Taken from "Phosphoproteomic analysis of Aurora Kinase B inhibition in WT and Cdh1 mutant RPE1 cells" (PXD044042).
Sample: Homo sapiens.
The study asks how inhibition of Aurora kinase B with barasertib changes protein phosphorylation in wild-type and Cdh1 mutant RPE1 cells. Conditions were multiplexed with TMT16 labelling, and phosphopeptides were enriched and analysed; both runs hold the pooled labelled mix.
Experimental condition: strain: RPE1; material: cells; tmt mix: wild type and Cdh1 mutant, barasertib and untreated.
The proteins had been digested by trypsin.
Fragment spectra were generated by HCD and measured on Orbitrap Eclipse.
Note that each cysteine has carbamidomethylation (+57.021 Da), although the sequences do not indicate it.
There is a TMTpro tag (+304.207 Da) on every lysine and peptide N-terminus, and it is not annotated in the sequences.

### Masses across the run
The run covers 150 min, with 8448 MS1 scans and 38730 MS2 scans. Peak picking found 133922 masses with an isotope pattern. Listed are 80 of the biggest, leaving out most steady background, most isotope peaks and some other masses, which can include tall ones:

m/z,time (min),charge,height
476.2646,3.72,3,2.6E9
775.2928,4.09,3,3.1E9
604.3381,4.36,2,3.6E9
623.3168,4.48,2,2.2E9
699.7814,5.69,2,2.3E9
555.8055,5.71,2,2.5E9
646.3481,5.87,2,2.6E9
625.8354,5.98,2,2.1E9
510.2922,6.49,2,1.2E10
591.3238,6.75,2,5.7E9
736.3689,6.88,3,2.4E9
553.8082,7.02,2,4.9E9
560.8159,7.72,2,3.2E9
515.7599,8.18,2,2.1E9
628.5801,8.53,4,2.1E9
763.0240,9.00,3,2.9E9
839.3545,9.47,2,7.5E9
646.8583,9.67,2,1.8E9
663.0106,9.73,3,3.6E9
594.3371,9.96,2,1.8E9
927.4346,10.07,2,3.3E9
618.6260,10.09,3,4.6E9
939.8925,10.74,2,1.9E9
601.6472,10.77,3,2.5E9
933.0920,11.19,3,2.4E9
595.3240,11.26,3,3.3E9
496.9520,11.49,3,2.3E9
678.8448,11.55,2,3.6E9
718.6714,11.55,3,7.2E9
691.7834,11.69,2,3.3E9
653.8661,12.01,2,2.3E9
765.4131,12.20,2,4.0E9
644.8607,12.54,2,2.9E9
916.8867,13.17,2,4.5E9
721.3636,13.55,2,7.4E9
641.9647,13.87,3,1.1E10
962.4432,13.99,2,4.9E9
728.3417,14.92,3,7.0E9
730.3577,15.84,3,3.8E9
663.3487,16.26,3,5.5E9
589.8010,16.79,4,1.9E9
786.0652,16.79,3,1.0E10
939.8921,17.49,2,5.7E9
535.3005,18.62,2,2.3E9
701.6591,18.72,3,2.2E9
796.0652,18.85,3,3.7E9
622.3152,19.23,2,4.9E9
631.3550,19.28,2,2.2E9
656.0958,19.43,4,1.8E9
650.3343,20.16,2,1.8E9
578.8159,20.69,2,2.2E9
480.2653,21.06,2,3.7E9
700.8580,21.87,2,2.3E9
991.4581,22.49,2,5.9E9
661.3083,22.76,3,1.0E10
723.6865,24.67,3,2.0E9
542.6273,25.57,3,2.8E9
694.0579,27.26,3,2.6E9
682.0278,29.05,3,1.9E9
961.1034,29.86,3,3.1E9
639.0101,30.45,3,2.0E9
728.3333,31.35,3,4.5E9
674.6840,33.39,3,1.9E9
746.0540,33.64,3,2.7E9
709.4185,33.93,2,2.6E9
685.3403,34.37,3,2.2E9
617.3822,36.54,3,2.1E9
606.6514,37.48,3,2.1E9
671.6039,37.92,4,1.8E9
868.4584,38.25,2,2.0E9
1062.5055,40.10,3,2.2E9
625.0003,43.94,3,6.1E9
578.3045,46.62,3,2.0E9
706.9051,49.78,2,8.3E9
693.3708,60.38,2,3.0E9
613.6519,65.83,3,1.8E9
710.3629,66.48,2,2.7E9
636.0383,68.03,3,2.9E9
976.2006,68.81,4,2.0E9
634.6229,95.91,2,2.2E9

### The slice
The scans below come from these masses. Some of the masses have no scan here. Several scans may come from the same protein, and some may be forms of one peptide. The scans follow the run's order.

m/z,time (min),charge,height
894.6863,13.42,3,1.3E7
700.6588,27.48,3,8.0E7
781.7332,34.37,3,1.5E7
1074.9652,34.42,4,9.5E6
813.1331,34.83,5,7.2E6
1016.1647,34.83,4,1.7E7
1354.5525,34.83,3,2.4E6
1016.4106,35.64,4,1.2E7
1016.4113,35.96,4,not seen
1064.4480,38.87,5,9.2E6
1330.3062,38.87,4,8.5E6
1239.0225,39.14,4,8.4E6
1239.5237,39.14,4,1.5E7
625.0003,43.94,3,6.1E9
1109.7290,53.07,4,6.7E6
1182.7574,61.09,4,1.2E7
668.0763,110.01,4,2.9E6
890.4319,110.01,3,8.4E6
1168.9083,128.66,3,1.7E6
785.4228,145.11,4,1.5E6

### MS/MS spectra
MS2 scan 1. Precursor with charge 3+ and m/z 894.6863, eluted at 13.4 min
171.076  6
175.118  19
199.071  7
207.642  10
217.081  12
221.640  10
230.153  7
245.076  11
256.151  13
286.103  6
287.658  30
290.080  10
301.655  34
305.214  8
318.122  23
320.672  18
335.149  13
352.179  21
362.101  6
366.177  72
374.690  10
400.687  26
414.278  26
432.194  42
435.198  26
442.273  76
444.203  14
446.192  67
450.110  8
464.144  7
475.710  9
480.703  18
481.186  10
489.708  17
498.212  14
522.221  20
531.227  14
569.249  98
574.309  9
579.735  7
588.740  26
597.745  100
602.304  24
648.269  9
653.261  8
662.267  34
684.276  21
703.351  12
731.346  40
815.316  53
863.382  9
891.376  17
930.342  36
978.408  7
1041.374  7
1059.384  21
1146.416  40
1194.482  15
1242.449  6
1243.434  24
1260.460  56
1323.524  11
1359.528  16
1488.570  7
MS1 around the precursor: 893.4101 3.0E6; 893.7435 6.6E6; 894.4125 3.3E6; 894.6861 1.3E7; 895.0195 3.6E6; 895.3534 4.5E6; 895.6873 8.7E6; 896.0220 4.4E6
Putative peptide: HCECSTDEVNSEDMDAYCR (prob. 0.99)
Source protein: Integrin beta-1 (ITGB1, P05556)
Interpreted peaks: 597.75 b7++; 569.25 y4; 442.27 b1; 366.18 b3++; 446.19 b4++; 1260.46 y10; 815.32 y6; 731.35 b3; 1146.42 y9; 930.34 y7; 301.66 b2++; 662.27 b8++; 414.28 a1; 588.74 b7-H2O++; 602.30 b2; 1243.43 y10-NH3; 318.12 y2-NH3; 684.28 y5; 1059.38 y8; 175.12 y1; 480.70 b5-H2O++; 489.71 b5++; 891.38 b4; 1359.53 y11; 1194.48 b7; 531.23 b6-H2O++; 498.21 y3; 335.15 y2; 703.35 a3; 217.08 int. TD; 1323.52 b8; 245.08 int. DE; 221.64 b1++; 290.08 int. CE; 481.19 y3-NH3; 863.38 a4; 574.31 a2; 653.26 b8-H2O++; 450.11 int. CEC; 305.21 intact tag; 464.14 int. CSTD; 199.07 int. TD-H2O; 1041.37 y8-H2O; 1488.57 y12; 978.41 b5; 362.10 int. DMD; 1242.45 y10-H2O

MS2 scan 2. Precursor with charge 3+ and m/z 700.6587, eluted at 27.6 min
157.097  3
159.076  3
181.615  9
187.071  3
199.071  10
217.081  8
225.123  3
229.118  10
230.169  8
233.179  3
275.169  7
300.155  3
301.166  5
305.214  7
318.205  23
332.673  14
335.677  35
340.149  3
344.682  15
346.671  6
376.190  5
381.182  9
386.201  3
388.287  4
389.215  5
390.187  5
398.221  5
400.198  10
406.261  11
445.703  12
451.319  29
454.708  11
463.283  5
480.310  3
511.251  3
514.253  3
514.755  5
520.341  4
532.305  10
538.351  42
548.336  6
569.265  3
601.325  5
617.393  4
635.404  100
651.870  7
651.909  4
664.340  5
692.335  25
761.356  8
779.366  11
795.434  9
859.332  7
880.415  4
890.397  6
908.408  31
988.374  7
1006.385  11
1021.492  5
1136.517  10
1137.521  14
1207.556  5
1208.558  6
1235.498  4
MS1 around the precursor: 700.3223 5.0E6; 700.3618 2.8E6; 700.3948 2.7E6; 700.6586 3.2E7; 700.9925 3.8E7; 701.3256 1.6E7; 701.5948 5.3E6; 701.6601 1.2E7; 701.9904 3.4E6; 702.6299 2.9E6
Putative peptide: TGS[+79.9663]CSELDACPSK (prob. 0.99)
Source protein: Kinesin-like protein KIF13A (KIF13A, Q9H1H9)
Interpreted peaks: 635.40 y3; 538.35 y2; 908.41 b6-H3PO4; 451.32 y1; 692.34 b4-H3PO4; 318.21 y3++; 1137.52 b8-H3PO4 isotope; 779.37 b5-H3PO4; 406.26 b1; 1006.39 b6; 1136.52 b8-H3PO4; 532.31 b3-H3PO4; 229.12 int. LD; 199.07 int. SE-H2O; 795.43 y4; 217.08 int. SE; 305.21 intact tag; 859.33 b5-H2O; 988.37 b6-H2O; 1208.56 b9-H3PO4 isotope; 463.28 b2; 1207.56 b9-H3PO4; 398.22 y4++; 1021.49 b7-H3PO4; 389.22 y4-H2O++; 617.39 y3-H2O; 520.34 y2-H2O; 159.08 int. DA-CO; 300.16 int. LDA; 187.07 int. DA

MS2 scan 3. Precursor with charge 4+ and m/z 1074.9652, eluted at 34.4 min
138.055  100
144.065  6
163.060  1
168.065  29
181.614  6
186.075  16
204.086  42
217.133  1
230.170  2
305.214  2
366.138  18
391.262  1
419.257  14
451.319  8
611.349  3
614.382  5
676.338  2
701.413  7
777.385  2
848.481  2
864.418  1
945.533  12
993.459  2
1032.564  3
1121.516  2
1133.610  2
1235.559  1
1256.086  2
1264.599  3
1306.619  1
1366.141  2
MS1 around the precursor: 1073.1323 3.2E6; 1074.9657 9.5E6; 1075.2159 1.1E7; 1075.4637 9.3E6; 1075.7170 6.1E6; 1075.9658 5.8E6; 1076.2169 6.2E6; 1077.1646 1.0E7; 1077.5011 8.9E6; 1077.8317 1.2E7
Putative peptide: NPCTSEQNCTSPFSYK with an N-glycan of about 1769 Da, composition not settled (prob. 0.90)
Source protein: Integrin beta-1 (ITGB1, P05556)
Interpreted peaks: 138.06 HexNAc fragment oxonium; 204.09 HexNAc oxonium; 168.07 HexNAc-2H2O oxonium; 366.14 HexHexNAc oxonium; 186.08 HexNAc-H2O oxonium; 419.26 b1; 945.53 y5; 451.32 y1; 701.41 y3; 144.07 HexNAc fragment oxonium; 614.38 y2; 1032.56 y6; 1264.60 Y0++; 993.46 b6; 777.39 b4; 676.34 b3; 305.21 intact tag; 1366.14 Y1++; 1121.52 b7; 1133.61 y7; 848.48 y4; 391.26 a1; 864.42 b5; 1235.56 b8

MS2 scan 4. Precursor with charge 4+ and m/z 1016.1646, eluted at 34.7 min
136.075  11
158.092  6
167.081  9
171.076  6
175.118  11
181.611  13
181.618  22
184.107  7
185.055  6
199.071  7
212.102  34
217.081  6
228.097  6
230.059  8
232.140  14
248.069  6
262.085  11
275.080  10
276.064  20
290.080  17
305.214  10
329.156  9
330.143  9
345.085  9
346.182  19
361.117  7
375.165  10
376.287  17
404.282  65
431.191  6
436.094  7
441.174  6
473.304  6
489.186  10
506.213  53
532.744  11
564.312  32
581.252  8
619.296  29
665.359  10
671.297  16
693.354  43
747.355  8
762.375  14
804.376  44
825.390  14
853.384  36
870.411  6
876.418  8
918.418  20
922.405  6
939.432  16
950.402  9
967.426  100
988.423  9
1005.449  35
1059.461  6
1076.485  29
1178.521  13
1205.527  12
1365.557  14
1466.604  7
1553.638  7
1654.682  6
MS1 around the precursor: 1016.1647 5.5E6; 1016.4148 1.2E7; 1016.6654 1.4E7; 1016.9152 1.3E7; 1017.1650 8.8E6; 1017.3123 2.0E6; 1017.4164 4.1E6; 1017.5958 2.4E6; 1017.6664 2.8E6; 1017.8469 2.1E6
Putative peptide: VCECNPNYTGSACDCSLDTSTCEASNGQICNGR (prob. 0.99)
Source protein: Integrin beta-1 (ITGB1, P05556)
Interpreted peaks: 967.43 b5; 404.28 b1; 506.21 y4; 804.38 y7; 693.35 b3; 853.38 b4; 1005.45 y9; 212.10 int. NP; 564.31 b2; 619.30 y5; 1076.49 y10; 276.06 int. CD; 918.42 y8; 346.18 y3; 290.08 int. CE; 376.29 a1; 939.43 a5; 825.39 a4; 1365.56 y12; 232.14 y2; 1178.52 b7; 1205.53 y11; 175.12 y1; 136.08 immonium Y; 262.09 int. TC; 375.17 int. PNY; 305.21 intact tag; 489.19 y4-NH3; 665.36 a3; 275.08 int. CN; 988.42 y9-NH3; 329.16 y3-NH3; 950.40 b5-NH3; 747.36 y6; 230.06 int. CS-H2O; 184.11 int. NP-CO; 199.07 int. DT-H2O; 361.12 int. CEA; 1553.64 y14; 1466.60 y13; 436.09 int. CDC; 1059.46 y10-NH3; 217.08 int. DT; 1654.68 y15; 158.09 y1-NH3; 248.07 int. CS

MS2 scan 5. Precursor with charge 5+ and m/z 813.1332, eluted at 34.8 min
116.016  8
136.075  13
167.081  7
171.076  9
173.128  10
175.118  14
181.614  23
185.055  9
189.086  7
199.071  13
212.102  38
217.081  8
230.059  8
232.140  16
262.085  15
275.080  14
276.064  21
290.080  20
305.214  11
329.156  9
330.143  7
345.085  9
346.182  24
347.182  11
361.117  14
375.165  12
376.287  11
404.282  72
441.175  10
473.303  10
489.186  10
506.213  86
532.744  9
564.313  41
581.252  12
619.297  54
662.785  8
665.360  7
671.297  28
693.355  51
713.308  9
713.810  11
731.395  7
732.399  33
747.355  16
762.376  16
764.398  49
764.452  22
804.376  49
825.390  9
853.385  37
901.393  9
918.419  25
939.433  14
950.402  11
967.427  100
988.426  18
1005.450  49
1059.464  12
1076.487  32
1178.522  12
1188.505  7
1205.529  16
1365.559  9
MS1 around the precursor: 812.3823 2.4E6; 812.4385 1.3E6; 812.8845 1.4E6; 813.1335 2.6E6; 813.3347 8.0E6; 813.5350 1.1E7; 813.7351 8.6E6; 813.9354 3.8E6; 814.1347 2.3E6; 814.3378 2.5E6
Same neutral mass as scan 4, at another charge and at about the same time. The peaks in common include that scan's y5, y6, y7, y8, y9, y10, y11 and y12.
Putative peptide: VCECNPNYTGSACDCSLDTSTCEASNGQICNGR (prob. 0.99)
Source protein: Integrin beta-1 (ITGB1, P05556)
Interpreted peaks: 967.43 b5; 506.21 y4; 404.28 b1; 619.30 y5; 693.36 b3; 804.38 y7; 1005.45 y9; 564.31 b2; 212.10 int. NP; 853.39 b4; 1076.49 y10; 918.42 y8; 346.18 y3; 276.06 int. CD; 290.08 int. CE; 988.43 y9-NH3; 747.36 y6; 1205.53 y11; 232.14 y2; 262.09 int. TC; 175.12 y1; 275.08 int. CN; 939.43 a5; 361.12 int. CEA; 136.08 immonium Y; 199.07 int. DT-H2O; 1178.52 b7; 1059.46 y10-NH3; 375.17 int. PNY; 305.21 intact tag; 376.29 a1; 950.40 b5-NH3; 489.19 y4-NH3; 171.08 int. TS-H2O; 1365.56 y12; 329.16 y3-NH3; 825.39 a4; 901.39 y8-NH3; 217.08 int. DT; 665.36 a3; 189.09 int. TS; 1188.51 y11-NH3

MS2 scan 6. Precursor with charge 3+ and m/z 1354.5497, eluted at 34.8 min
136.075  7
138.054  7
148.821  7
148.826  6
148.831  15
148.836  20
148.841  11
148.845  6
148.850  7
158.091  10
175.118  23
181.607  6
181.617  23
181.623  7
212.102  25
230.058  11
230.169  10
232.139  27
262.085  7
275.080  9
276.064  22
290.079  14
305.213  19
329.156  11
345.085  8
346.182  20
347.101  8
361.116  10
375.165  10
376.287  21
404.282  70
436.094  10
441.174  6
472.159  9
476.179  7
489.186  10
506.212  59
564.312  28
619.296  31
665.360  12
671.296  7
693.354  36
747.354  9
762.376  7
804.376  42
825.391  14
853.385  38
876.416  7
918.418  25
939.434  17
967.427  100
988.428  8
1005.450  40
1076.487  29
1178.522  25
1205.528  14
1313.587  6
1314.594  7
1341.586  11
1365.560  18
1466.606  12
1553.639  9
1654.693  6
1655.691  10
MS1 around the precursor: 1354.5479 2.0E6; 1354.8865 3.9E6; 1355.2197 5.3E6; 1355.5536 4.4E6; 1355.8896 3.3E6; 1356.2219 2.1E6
Same neutral mass as scan 4, at another charge and at about the same time. Recurring here: scan 4's y8, y9, y10, y11, y12, y13, y14 and y15.
Putative peptide: VCECNPNYTGSACDCSLDTSTCEASNGQICNGR (prob. 0.99)
Source protein: Integrin beta-1 (ITGB1, P05556)
Interpreted peaks: 967.43 b5; 404.28 b1; 506.21 y4; 804.38 y7; 1005.45 y9; 853.39 b4; 693.35 b3; 619.30 y5; 1076.49 y10; 564.31 b2; 232.14 y2; 918.42 y8; 212.10 int. NP; 1178.52 b7; 175.12 y1; 276.06 int. CD; 376.29 a1; 346.18 y3; 305.21 intact tag; 1365.56 y12; 939.43 a5; 825.39 a4; 1205.53 y11; 290.08 int. CE; 665.36 a3; 1466.61 y13; 1341.59 b8; 329.16 y3-NH3; 489.19 y4-NH3; 158.09 y1-NH3; 1655.69 y15 isotope; 436.09 int. CDC; 361.12 int. CEA; 375.17 int. PNY; 275.08 int. CN; 1553.64 y14; 747.35 y6; 347.10 int. ACD; 988.43 y9-NH3; 262.09 int. TC; 476.18 int. DCSL; 1314.59 a8 isotope; 136.08 immonium Y; 1654.69 y15; 1313.59 a8

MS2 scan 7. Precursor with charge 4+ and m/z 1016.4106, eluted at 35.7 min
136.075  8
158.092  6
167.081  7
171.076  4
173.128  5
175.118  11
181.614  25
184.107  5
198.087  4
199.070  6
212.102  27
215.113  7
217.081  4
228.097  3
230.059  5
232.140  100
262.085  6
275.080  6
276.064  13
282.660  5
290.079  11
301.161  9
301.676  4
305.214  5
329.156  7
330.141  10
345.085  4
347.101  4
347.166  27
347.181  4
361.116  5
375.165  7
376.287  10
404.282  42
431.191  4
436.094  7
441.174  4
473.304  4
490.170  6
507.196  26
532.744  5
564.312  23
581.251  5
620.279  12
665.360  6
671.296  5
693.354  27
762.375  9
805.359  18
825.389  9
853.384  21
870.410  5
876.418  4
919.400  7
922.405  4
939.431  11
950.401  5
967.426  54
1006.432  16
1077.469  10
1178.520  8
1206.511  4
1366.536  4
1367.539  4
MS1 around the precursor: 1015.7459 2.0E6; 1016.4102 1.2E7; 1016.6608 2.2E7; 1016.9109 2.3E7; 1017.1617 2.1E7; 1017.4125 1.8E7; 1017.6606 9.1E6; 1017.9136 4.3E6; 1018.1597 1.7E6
Relative to scan 5, this peptide measures about 0.98 Da heavier. The peaks in common include that scan's b1, b2, b3, b4, b5, b7, y1 and y2. Moved by the same mass: that scan's y3 to 347.17, y4 to 507.20, y5 to 620.28, y7 to 805.36, y8 to 919.40.
Putative peptide: VCECNPNYTGSACDCSLDTSTCEASNGQICN[+0.9840]GR (prob. 0.99)
Source protein: Integrin beta-1 (ITGB1, P05556)
Interpreted peaks: 232.14 y2; 967.43 b5; 404.28 b1; 212.10 int. NP; 693.35 b3; 347.17 y3; 507.20 y4; 564.31 b2; 853.38 b4; 805.36 y7; 1006.43 y9; 276.06 int. CD; 620.28 y5; 290.08 int. CE; 175.12 y1; 939.43 a5; 376.29 a1; 1077.47 y10; 330.14 y3-NH3; 825.39 a4; 136.08 immonium Y; 1178.52 b7; 375.17 int. PNY; 436.09 int. CDC; 919.40 y8; 329.16 y3-H2O; 215.11 y2-NH3; 275.08 int. CN; 665.36 a3; 262.09 int. TC; 158.09 y1-NH3; 490.17 y4-NH3; 199.07 int. DT-H2O; 184.11 int. NP-CO; 305.21 intact tag; 361.12 int. CEA; 950.40 b5-NH3; 1206.51 y11; 1367.54 y12 isotope; 347.10 int. ACD; 1366.54 y12; 217.08 int. DT

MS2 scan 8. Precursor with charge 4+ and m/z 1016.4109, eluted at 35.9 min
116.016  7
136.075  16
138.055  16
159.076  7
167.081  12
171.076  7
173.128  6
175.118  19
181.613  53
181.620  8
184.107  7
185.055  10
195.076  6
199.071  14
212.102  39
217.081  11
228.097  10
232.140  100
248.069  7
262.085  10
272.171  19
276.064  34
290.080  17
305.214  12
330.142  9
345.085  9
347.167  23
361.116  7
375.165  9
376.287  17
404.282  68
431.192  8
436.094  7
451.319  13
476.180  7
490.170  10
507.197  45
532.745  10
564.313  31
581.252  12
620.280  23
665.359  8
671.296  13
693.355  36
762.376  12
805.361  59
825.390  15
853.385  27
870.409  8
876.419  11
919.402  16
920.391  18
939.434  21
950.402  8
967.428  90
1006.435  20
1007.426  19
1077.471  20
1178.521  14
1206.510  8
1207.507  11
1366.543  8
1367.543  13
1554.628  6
Same precursor as scan 7 and at about the same time. The peaks in common include scan 7's y4, y5, y7, y8, y9, y10, y11 and y12.
Putative peptide: VCECNPNYTGSACDCSLDTSTCEASNGQICN[+0.9840]GR (prob. 0.99)
Source protein: Integrin beta-1 (ITGB1, P05556)
Interpreted peaks: 232.14 y2; 967.43 b5; 404.28 b1; 805.36 y7; 507.20 y4; 212.10 int. NP; 693.36 b3; 276.06 int. CD; 564.31 b2; 853.39 b4; 347.17 y3; 620.28 y5; 939.43 a5; 1077.47 y10; 1006.44 y9; 175.12 y1; 290.08 int. CE; 376.29 a1; 136.08 immonium Y; 919.40 y8; 825.39 a4; 199.07 int. DT-H2O; 1178.52 b7; 305.21 intact tag; 217.08 int. DT; 1207.51 y11 isotope; 490.17 y4-NH3; 262.09 int. TC; 330.14 y3-NH3; 375.17 int. PNY; 665.36 a3; 950.40 b5-NH3; 1206.51 y11; 1366.54 y12; 248.07 int. CS; 361.12 int. CEA; 436.09 int. CDC; 159.08 int. TG; 184.11 int. NP-CO; 476.18 int. DCSL; 1554.63 y14

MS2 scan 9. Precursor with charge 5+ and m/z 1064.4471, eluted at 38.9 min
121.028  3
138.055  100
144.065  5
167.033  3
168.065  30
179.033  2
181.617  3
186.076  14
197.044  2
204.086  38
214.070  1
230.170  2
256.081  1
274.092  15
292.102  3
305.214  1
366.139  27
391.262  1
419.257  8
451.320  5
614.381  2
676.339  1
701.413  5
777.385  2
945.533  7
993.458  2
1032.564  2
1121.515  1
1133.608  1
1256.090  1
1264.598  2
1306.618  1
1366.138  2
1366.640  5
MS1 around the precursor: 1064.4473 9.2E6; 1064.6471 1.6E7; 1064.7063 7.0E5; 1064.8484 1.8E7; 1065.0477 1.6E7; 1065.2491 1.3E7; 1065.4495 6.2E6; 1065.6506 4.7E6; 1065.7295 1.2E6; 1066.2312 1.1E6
Putative peptide: NPCTSEQNCTSPFSYK plus an N-glycan near 2790 Da; its composition is open (prob. 0.90)
Source protein: Integrin beta-1 (ITGB1, P05556)
Interpreted peaks: 138.06 HexNAc fragment oxonium; 204.09 HexNAc oxonium; 168.07 HexNAc-2H2O oxonium; 366.14 HexHexNAc oxonium; 274.09 NeuAc-H2O oxonium; 186.08 HexNAc-H2O oxonium; 419.26 b1; 945.53 y5; 144.07 HexNAc fragment oxonium; 451.32 y1; 1366.64 Y1++ isotope; 701.41 y3; 292.10 NeuAc oxonium; 614.38 y2; 1032.56 y6; 993.46 b6; 777.39 b4; 1366.14 Y1++; 1264.60 Y0++; 305.21 intact tag; 676.34 b3; 1121.52 b7; 1133.61 y7; 391.26 a1

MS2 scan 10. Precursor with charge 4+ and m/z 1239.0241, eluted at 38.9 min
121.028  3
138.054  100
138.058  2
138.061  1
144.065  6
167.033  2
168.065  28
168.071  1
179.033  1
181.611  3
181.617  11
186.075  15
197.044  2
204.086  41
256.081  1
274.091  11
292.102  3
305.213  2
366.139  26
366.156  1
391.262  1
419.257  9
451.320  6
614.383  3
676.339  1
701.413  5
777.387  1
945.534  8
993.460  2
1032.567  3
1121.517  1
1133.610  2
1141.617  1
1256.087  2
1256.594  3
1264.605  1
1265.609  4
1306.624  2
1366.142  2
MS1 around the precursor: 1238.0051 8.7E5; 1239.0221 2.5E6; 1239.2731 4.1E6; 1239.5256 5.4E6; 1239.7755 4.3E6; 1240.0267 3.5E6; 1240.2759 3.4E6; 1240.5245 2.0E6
Putative peptide: NPCTSEQNCTSPFSYK with an N-glycan of about 2425 Da, composition not settled (prob. 0.90)
Source protein: Integrin beta-1 (ITGB1, P05556)
Interpreted peaks: 138.05 HexNAc fragment oxonium; 204.09 HexNAc oxonium; 168.07 HexNAc-2H2O oxonium; 366.14 HexHexNAc oxonium; 186.08 HexNAc-H2O oxonium; 274.09 NeuAc-H2O oxonium; 419.26 b1; 945.53 y5; 451.32 y1; 144.07 HexNAc fragment oxonium; 701.41 y3; 292.10 NeuAc oxonium; 614.38 y2; 1032.57 y6; 305.21 intact tag; 1366.14 Y1++; 1133.61 y7; 993.46 b6; 1264.61 Y0++; 391.26 a1; 676.34 b3; 777.39 b4; 1121.52 b7

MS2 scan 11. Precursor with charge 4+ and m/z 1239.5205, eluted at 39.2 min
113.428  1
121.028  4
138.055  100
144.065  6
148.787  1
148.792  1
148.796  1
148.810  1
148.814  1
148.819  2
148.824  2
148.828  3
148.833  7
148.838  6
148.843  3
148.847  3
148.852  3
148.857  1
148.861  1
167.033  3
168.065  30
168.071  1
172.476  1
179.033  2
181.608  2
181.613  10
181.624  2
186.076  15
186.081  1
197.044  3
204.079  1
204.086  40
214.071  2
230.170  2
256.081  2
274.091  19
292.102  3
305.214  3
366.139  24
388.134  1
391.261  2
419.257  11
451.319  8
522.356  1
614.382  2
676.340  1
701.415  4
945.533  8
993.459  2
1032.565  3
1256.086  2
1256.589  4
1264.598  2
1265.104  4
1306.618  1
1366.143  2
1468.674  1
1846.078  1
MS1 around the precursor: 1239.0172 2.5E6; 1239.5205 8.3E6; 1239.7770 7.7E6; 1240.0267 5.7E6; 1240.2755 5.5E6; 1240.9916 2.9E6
Putative peptide: NPCTSEQNCTSPFSYK, glycosylated (about 2426 Da of glycan, composition uncertain), taking the precursor as the M+1 isotope peak (prob. 0.90)
Source protein: Integrin beta-1 (ITGB1, P05556)
Interpreted peaks: 138.06 HexNAc fragment oxonium; 204.09 HexNAc oxonium; 168.07 HexNAc-2H2O oxonium; 366.14 HexHexNAc oxonium; 186.08 HexNAc-H2O oxonium; 419.26 b1; 451.32 y1; 945.53 y5; 144.07 HexNAc fragment oxonium; 701.42 y3; 1265.10 Y0++ isotope; 1032.57 y6; 305.21 intact tag; 614.38 y2; 1366.14 Y1++; 1264.60 Y0++; 391.26 a1; 993.46 b6; 676.34 b3

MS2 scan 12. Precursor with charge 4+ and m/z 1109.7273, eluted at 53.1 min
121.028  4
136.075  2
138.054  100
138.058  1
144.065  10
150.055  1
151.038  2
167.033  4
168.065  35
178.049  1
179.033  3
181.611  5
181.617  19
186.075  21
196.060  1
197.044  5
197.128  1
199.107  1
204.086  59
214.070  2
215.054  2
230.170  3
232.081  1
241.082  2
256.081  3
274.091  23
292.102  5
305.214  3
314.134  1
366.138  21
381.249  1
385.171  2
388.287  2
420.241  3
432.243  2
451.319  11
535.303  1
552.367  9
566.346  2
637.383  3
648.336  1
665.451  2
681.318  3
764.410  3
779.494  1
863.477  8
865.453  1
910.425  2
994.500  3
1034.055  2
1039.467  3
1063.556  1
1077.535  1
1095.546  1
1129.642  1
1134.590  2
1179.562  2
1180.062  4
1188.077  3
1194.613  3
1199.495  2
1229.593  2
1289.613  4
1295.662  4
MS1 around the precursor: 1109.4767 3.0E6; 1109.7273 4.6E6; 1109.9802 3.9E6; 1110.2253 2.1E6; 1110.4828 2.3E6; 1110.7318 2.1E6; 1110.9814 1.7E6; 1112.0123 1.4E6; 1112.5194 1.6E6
Putative peptide: DTCTQECSYFNITK plus an N-glycan near 2061 Da; its composition is open (prob. 0.90)
Source protein: Integrin beta-1 (ITGB1, P05556)
Interpreted peaks: 138.05 HexNAc fragment oxonium; 204.09 HexNAc oxonium; 168.07 HexNAc-2H2O oxonium; 186.08 HexNAc-H2O oxonium; 366.14 HexHexNAc oxonium; 451.32 y1; 144.07 HexNAc fragment oxonium; 552.37 y2; 1289.61 Y1++; 1188.08 Y0++; 305.21 intact tag; 1039.47 b6; 420.24 b1; 681.32 b3; 665.45 y3; 910.43 b5; 1199.50 b7; 136.08 immonium Y; 779.49 y4; 381.25 y4-H2O++

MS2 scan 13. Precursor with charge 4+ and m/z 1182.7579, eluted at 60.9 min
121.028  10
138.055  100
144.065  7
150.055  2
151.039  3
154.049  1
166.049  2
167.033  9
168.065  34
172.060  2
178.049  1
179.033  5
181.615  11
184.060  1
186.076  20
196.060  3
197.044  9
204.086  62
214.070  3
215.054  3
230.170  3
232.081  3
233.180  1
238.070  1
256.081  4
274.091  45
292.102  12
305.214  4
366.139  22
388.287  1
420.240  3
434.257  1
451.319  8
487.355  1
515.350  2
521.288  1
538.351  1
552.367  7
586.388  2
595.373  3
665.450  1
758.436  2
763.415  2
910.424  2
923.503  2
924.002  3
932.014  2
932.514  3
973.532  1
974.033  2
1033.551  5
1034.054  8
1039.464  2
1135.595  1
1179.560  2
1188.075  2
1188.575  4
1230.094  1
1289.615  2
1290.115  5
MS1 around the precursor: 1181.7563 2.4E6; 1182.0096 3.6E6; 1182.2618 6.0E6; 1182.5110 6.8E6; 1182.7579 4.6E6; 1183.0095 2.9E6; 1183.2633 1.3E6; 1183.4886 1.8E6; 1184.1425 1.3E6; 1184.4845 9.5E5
Putative peptide: DTCTQECSYFNITK carrying about 2353 Da of N-glycan of unsettled composition (prob. 0.90)
Source protein: Integrin beta-1 (ITGB1, P05556)
Interpreted peaks: 138.06 HexNAc fragment oxonium; 204.09 HexNAc oxonium; 168.07 HexNAc-2H2O oxonium; 366.14 HexHexNAc oxonium; 186.08 HexNAc-H2O oxonium; 451.32 y1; 144.07 HexNAc fragment oxonium; 552.37 y2; 1290.12 Y1++ isotope; 1188.58 Y0++ isotope; 305.21 intact tag; 420.24 b1; 1289.62 Y1++; 1188.08 Y0++; 1039.46 b6; 910.42 b5; 665.45 y3; 521.29 b2

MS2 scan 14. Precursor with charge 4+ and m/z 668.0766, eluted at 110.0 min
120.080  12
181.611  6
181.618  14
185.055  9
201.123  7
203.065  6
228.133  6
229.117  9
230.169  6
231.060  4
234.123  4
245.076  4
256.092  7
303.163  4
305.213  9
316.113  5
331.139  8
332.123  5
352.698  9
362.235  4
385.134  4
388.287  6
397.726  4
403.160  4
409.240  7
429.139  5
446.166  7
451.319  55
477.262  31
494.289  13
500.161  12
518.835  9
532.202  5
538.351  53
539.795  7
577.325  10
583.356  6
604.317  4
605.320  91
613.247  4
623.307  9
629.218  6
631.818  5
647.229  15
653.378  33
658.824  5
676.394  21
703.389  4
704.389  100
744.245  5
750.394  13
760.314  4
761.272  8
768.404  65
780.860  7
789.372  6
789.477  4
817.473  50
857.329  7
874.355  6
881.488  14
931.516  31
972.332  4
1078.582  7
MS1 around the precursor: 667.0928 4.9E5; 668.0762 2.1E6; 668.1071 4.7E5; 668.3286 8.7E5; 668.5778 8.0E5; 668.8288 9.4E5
Putative peptide: GDQVLNFS[+79.9663]DAEDLIDDSK (prob. 0.99)
Source protein: Microspherule protein 1 (MCRS1, Q96EZ8)
Interpreted peaks: 704.39 b4; 605.32 b3; 768.40 y4; 451.32 y1; 538.35 y2; 817.47 b5; 653.38 y3; 931.52 b6; 477.26 b2; 676.39 a4; 881.49 y5; 750.39 y4-H2O; 120.08 immonium F; 577.33 a3; 305.21 intact tag; 229.12 int. DL; 185.06 int. DS-H2O; 1078.58 b7; 201.12 int. DL-CO; 228.13 int. QV; 203.07 int. DS; 316.11 int. DAE; 231.06 int. DD; 362.24 b1; 245.08 int. ED; 789.48 a5

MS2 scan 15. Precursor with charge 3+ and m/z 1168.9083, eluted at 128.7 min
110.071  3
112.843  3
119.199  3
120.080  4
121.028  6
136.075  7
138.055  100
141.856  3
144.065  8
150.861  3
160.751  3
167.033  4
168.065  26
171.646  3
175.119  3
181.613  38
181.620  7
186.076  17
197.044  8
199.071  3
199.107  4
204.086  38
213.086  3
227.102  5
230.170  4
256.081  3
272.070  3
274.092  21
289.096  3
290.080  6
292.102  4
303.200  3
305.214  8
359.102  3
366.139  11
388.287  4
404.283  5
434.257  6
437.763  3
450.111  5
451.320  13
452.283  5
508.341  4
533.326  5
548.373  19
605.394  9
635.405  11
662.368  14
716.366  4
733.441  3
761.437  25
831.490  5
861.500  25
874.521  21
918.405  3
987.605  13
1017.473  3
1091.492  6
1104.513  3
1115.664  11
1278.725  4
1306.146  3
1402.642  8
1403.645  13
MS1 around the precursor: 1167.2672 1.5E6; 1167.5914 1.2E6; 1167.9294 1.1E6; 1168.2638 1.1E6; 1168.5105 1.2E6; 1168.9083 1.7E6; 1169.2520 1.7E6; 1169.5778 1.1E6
Putative peptide: EVEVILQYICECECQSEGIPESPK (prob. 0.99)
Source protein: Integrin beta-1 (ITGB1, P05556)
Interpreted peaks: 861.50 y5; 761.44 b4; 874.52 b5; 548.37 y2; 662.37 b3; 451.32 y1; 987.61 b6; 1115.66 b7; 635.41 y3; 305.21 intact tag; 136.08 immonium Y; 434.26 b1; 533.33 b2; 450.11 int. CEC; 1278.73 b8; 733.44 a4

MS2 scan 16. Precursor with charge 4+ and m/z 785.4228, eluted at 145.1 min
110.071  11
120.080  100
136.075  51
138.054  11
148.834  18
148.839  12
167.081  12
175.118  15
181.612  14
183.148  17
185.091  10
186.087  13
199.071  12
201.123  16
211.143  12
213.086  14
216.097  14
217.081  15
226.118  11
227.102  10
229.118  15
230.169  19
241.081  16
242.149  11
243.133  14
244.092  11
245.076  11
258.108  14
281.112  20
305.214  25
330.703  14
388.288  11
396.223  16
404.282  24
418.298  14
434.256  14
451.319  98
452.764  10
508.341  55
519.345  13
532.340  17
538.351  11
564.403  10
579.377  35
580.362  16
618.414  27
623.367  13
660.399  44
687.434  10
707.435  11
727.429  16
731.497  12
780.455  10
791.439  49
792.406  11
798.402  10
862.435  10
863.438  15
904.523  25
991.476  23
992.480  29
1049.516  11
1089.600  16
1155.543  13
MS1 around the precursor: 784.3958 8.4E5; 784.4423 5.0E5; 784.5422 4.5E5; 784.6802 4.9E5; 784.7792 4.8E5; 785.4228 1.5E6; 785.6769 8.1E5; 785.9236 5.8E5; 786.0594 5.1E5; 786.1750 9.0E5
Putative peptide: VQQMIGQIDGLISQLEMDQQAGK (prob. 0.90)
Source protein: Mitochondrial proton/calcium exchanger protein (LETM1, O95202)
Interpreted peaks: 451.32 y1; 508.34 y2; 791.44 b4; 660.40 b3; 579.38 y3; 305.21 intact tag; 904.52 b5; 404.28 b1; 532.34 b2; 1089.60 b7; 707.44 y4

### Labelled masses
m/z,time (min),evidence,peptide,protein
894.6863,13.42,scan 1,HCECSTDEVNSEDMDAYCR,ITGB1
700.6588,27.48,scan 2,TGS[+79.9663]CSELDACPSK,KIF13A
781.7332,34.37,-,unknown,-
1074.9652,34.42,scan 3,NPCTSEQNCTSPFSYK carrying about 1769 Da of N-glycan of unsettled composition,ITGB1
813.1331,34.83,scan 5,VCECNPNYTGSACDCSLDTSTCEASNGQICNGR,ITGB1
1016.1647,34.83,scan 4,VCECNPNYTGSACDCSLDTSTCEASNGQICNGR,ITGB1
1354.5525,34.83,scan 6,VCECNPNYTGSACDCSLDTSTCEASNGQICNGR,ITGB1
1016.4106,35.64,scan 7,VCECNPNYTGSACDCSLDTSTCEASNGQICN[+0.9840]GR,ITGB1
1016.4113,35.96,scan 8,VCECNPNYTGSACDCSLDTSTCEASNGQICN[+0.9840]GR,ITGB1
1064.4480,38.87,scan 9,NPCTSEQNCTSPFSYK carrying about 2790 Da of N-glycan of unsettled composition,ITGB1
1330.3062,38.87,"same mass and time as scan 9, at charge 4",NPCTSEQNCTSPFSYK plus an N-glycan near 2790 Da; its composition is open,ITGB1
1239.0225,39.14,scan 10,"NPCTSEQNCTSPFSYK with an N-glycan of about 2425 Da, composition not settled",ITGB1
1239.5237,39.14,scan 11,"NPCTSEQNCTSPFSYK, glycosylated (about 2426 Da of glycan, composition uncertain), taking the precursor as the M+1 isotope peak",ITGB1
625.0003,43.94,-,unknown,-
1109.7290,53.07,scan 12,"DTCTQECSYFNITK with an N-glycan of about 2061 Da, composition not settled",ITGB1
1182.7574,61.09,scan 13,"DTCTQECSYFNITK with an N-glycan of about 2353 Da, composition not settled",ITGB1
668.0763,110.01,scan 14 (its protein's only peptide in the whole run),GDQVLNFS[+79.9663]DAEDLIDDSK,MCRS1 (rests on one peptide)
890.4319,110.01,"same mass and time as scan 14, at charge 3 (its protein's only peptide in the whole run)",GDQVLNFS[+79.9663]DAEDLIDDSK,MCRS1 (rests on one peptide)
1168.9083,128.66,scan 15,EVEVILQYICECECQSEGIPESPK,ITGB1
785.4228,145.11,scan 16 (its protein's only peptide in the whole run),VQQMIGQIDGLISQLEMDQQAGK,LETM1 (rests on one peptide)

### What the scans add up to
- Scans 1, 3, 4, 5, 6, 7, 8, 9, 10, 11, 12, 13 and 15: 5 peptides of Integrin beta-1 (ITGB1, P05556). These scans cover residues 205-220, 453-476, 499-517, 578-610 and 659-672 of its 798 residues.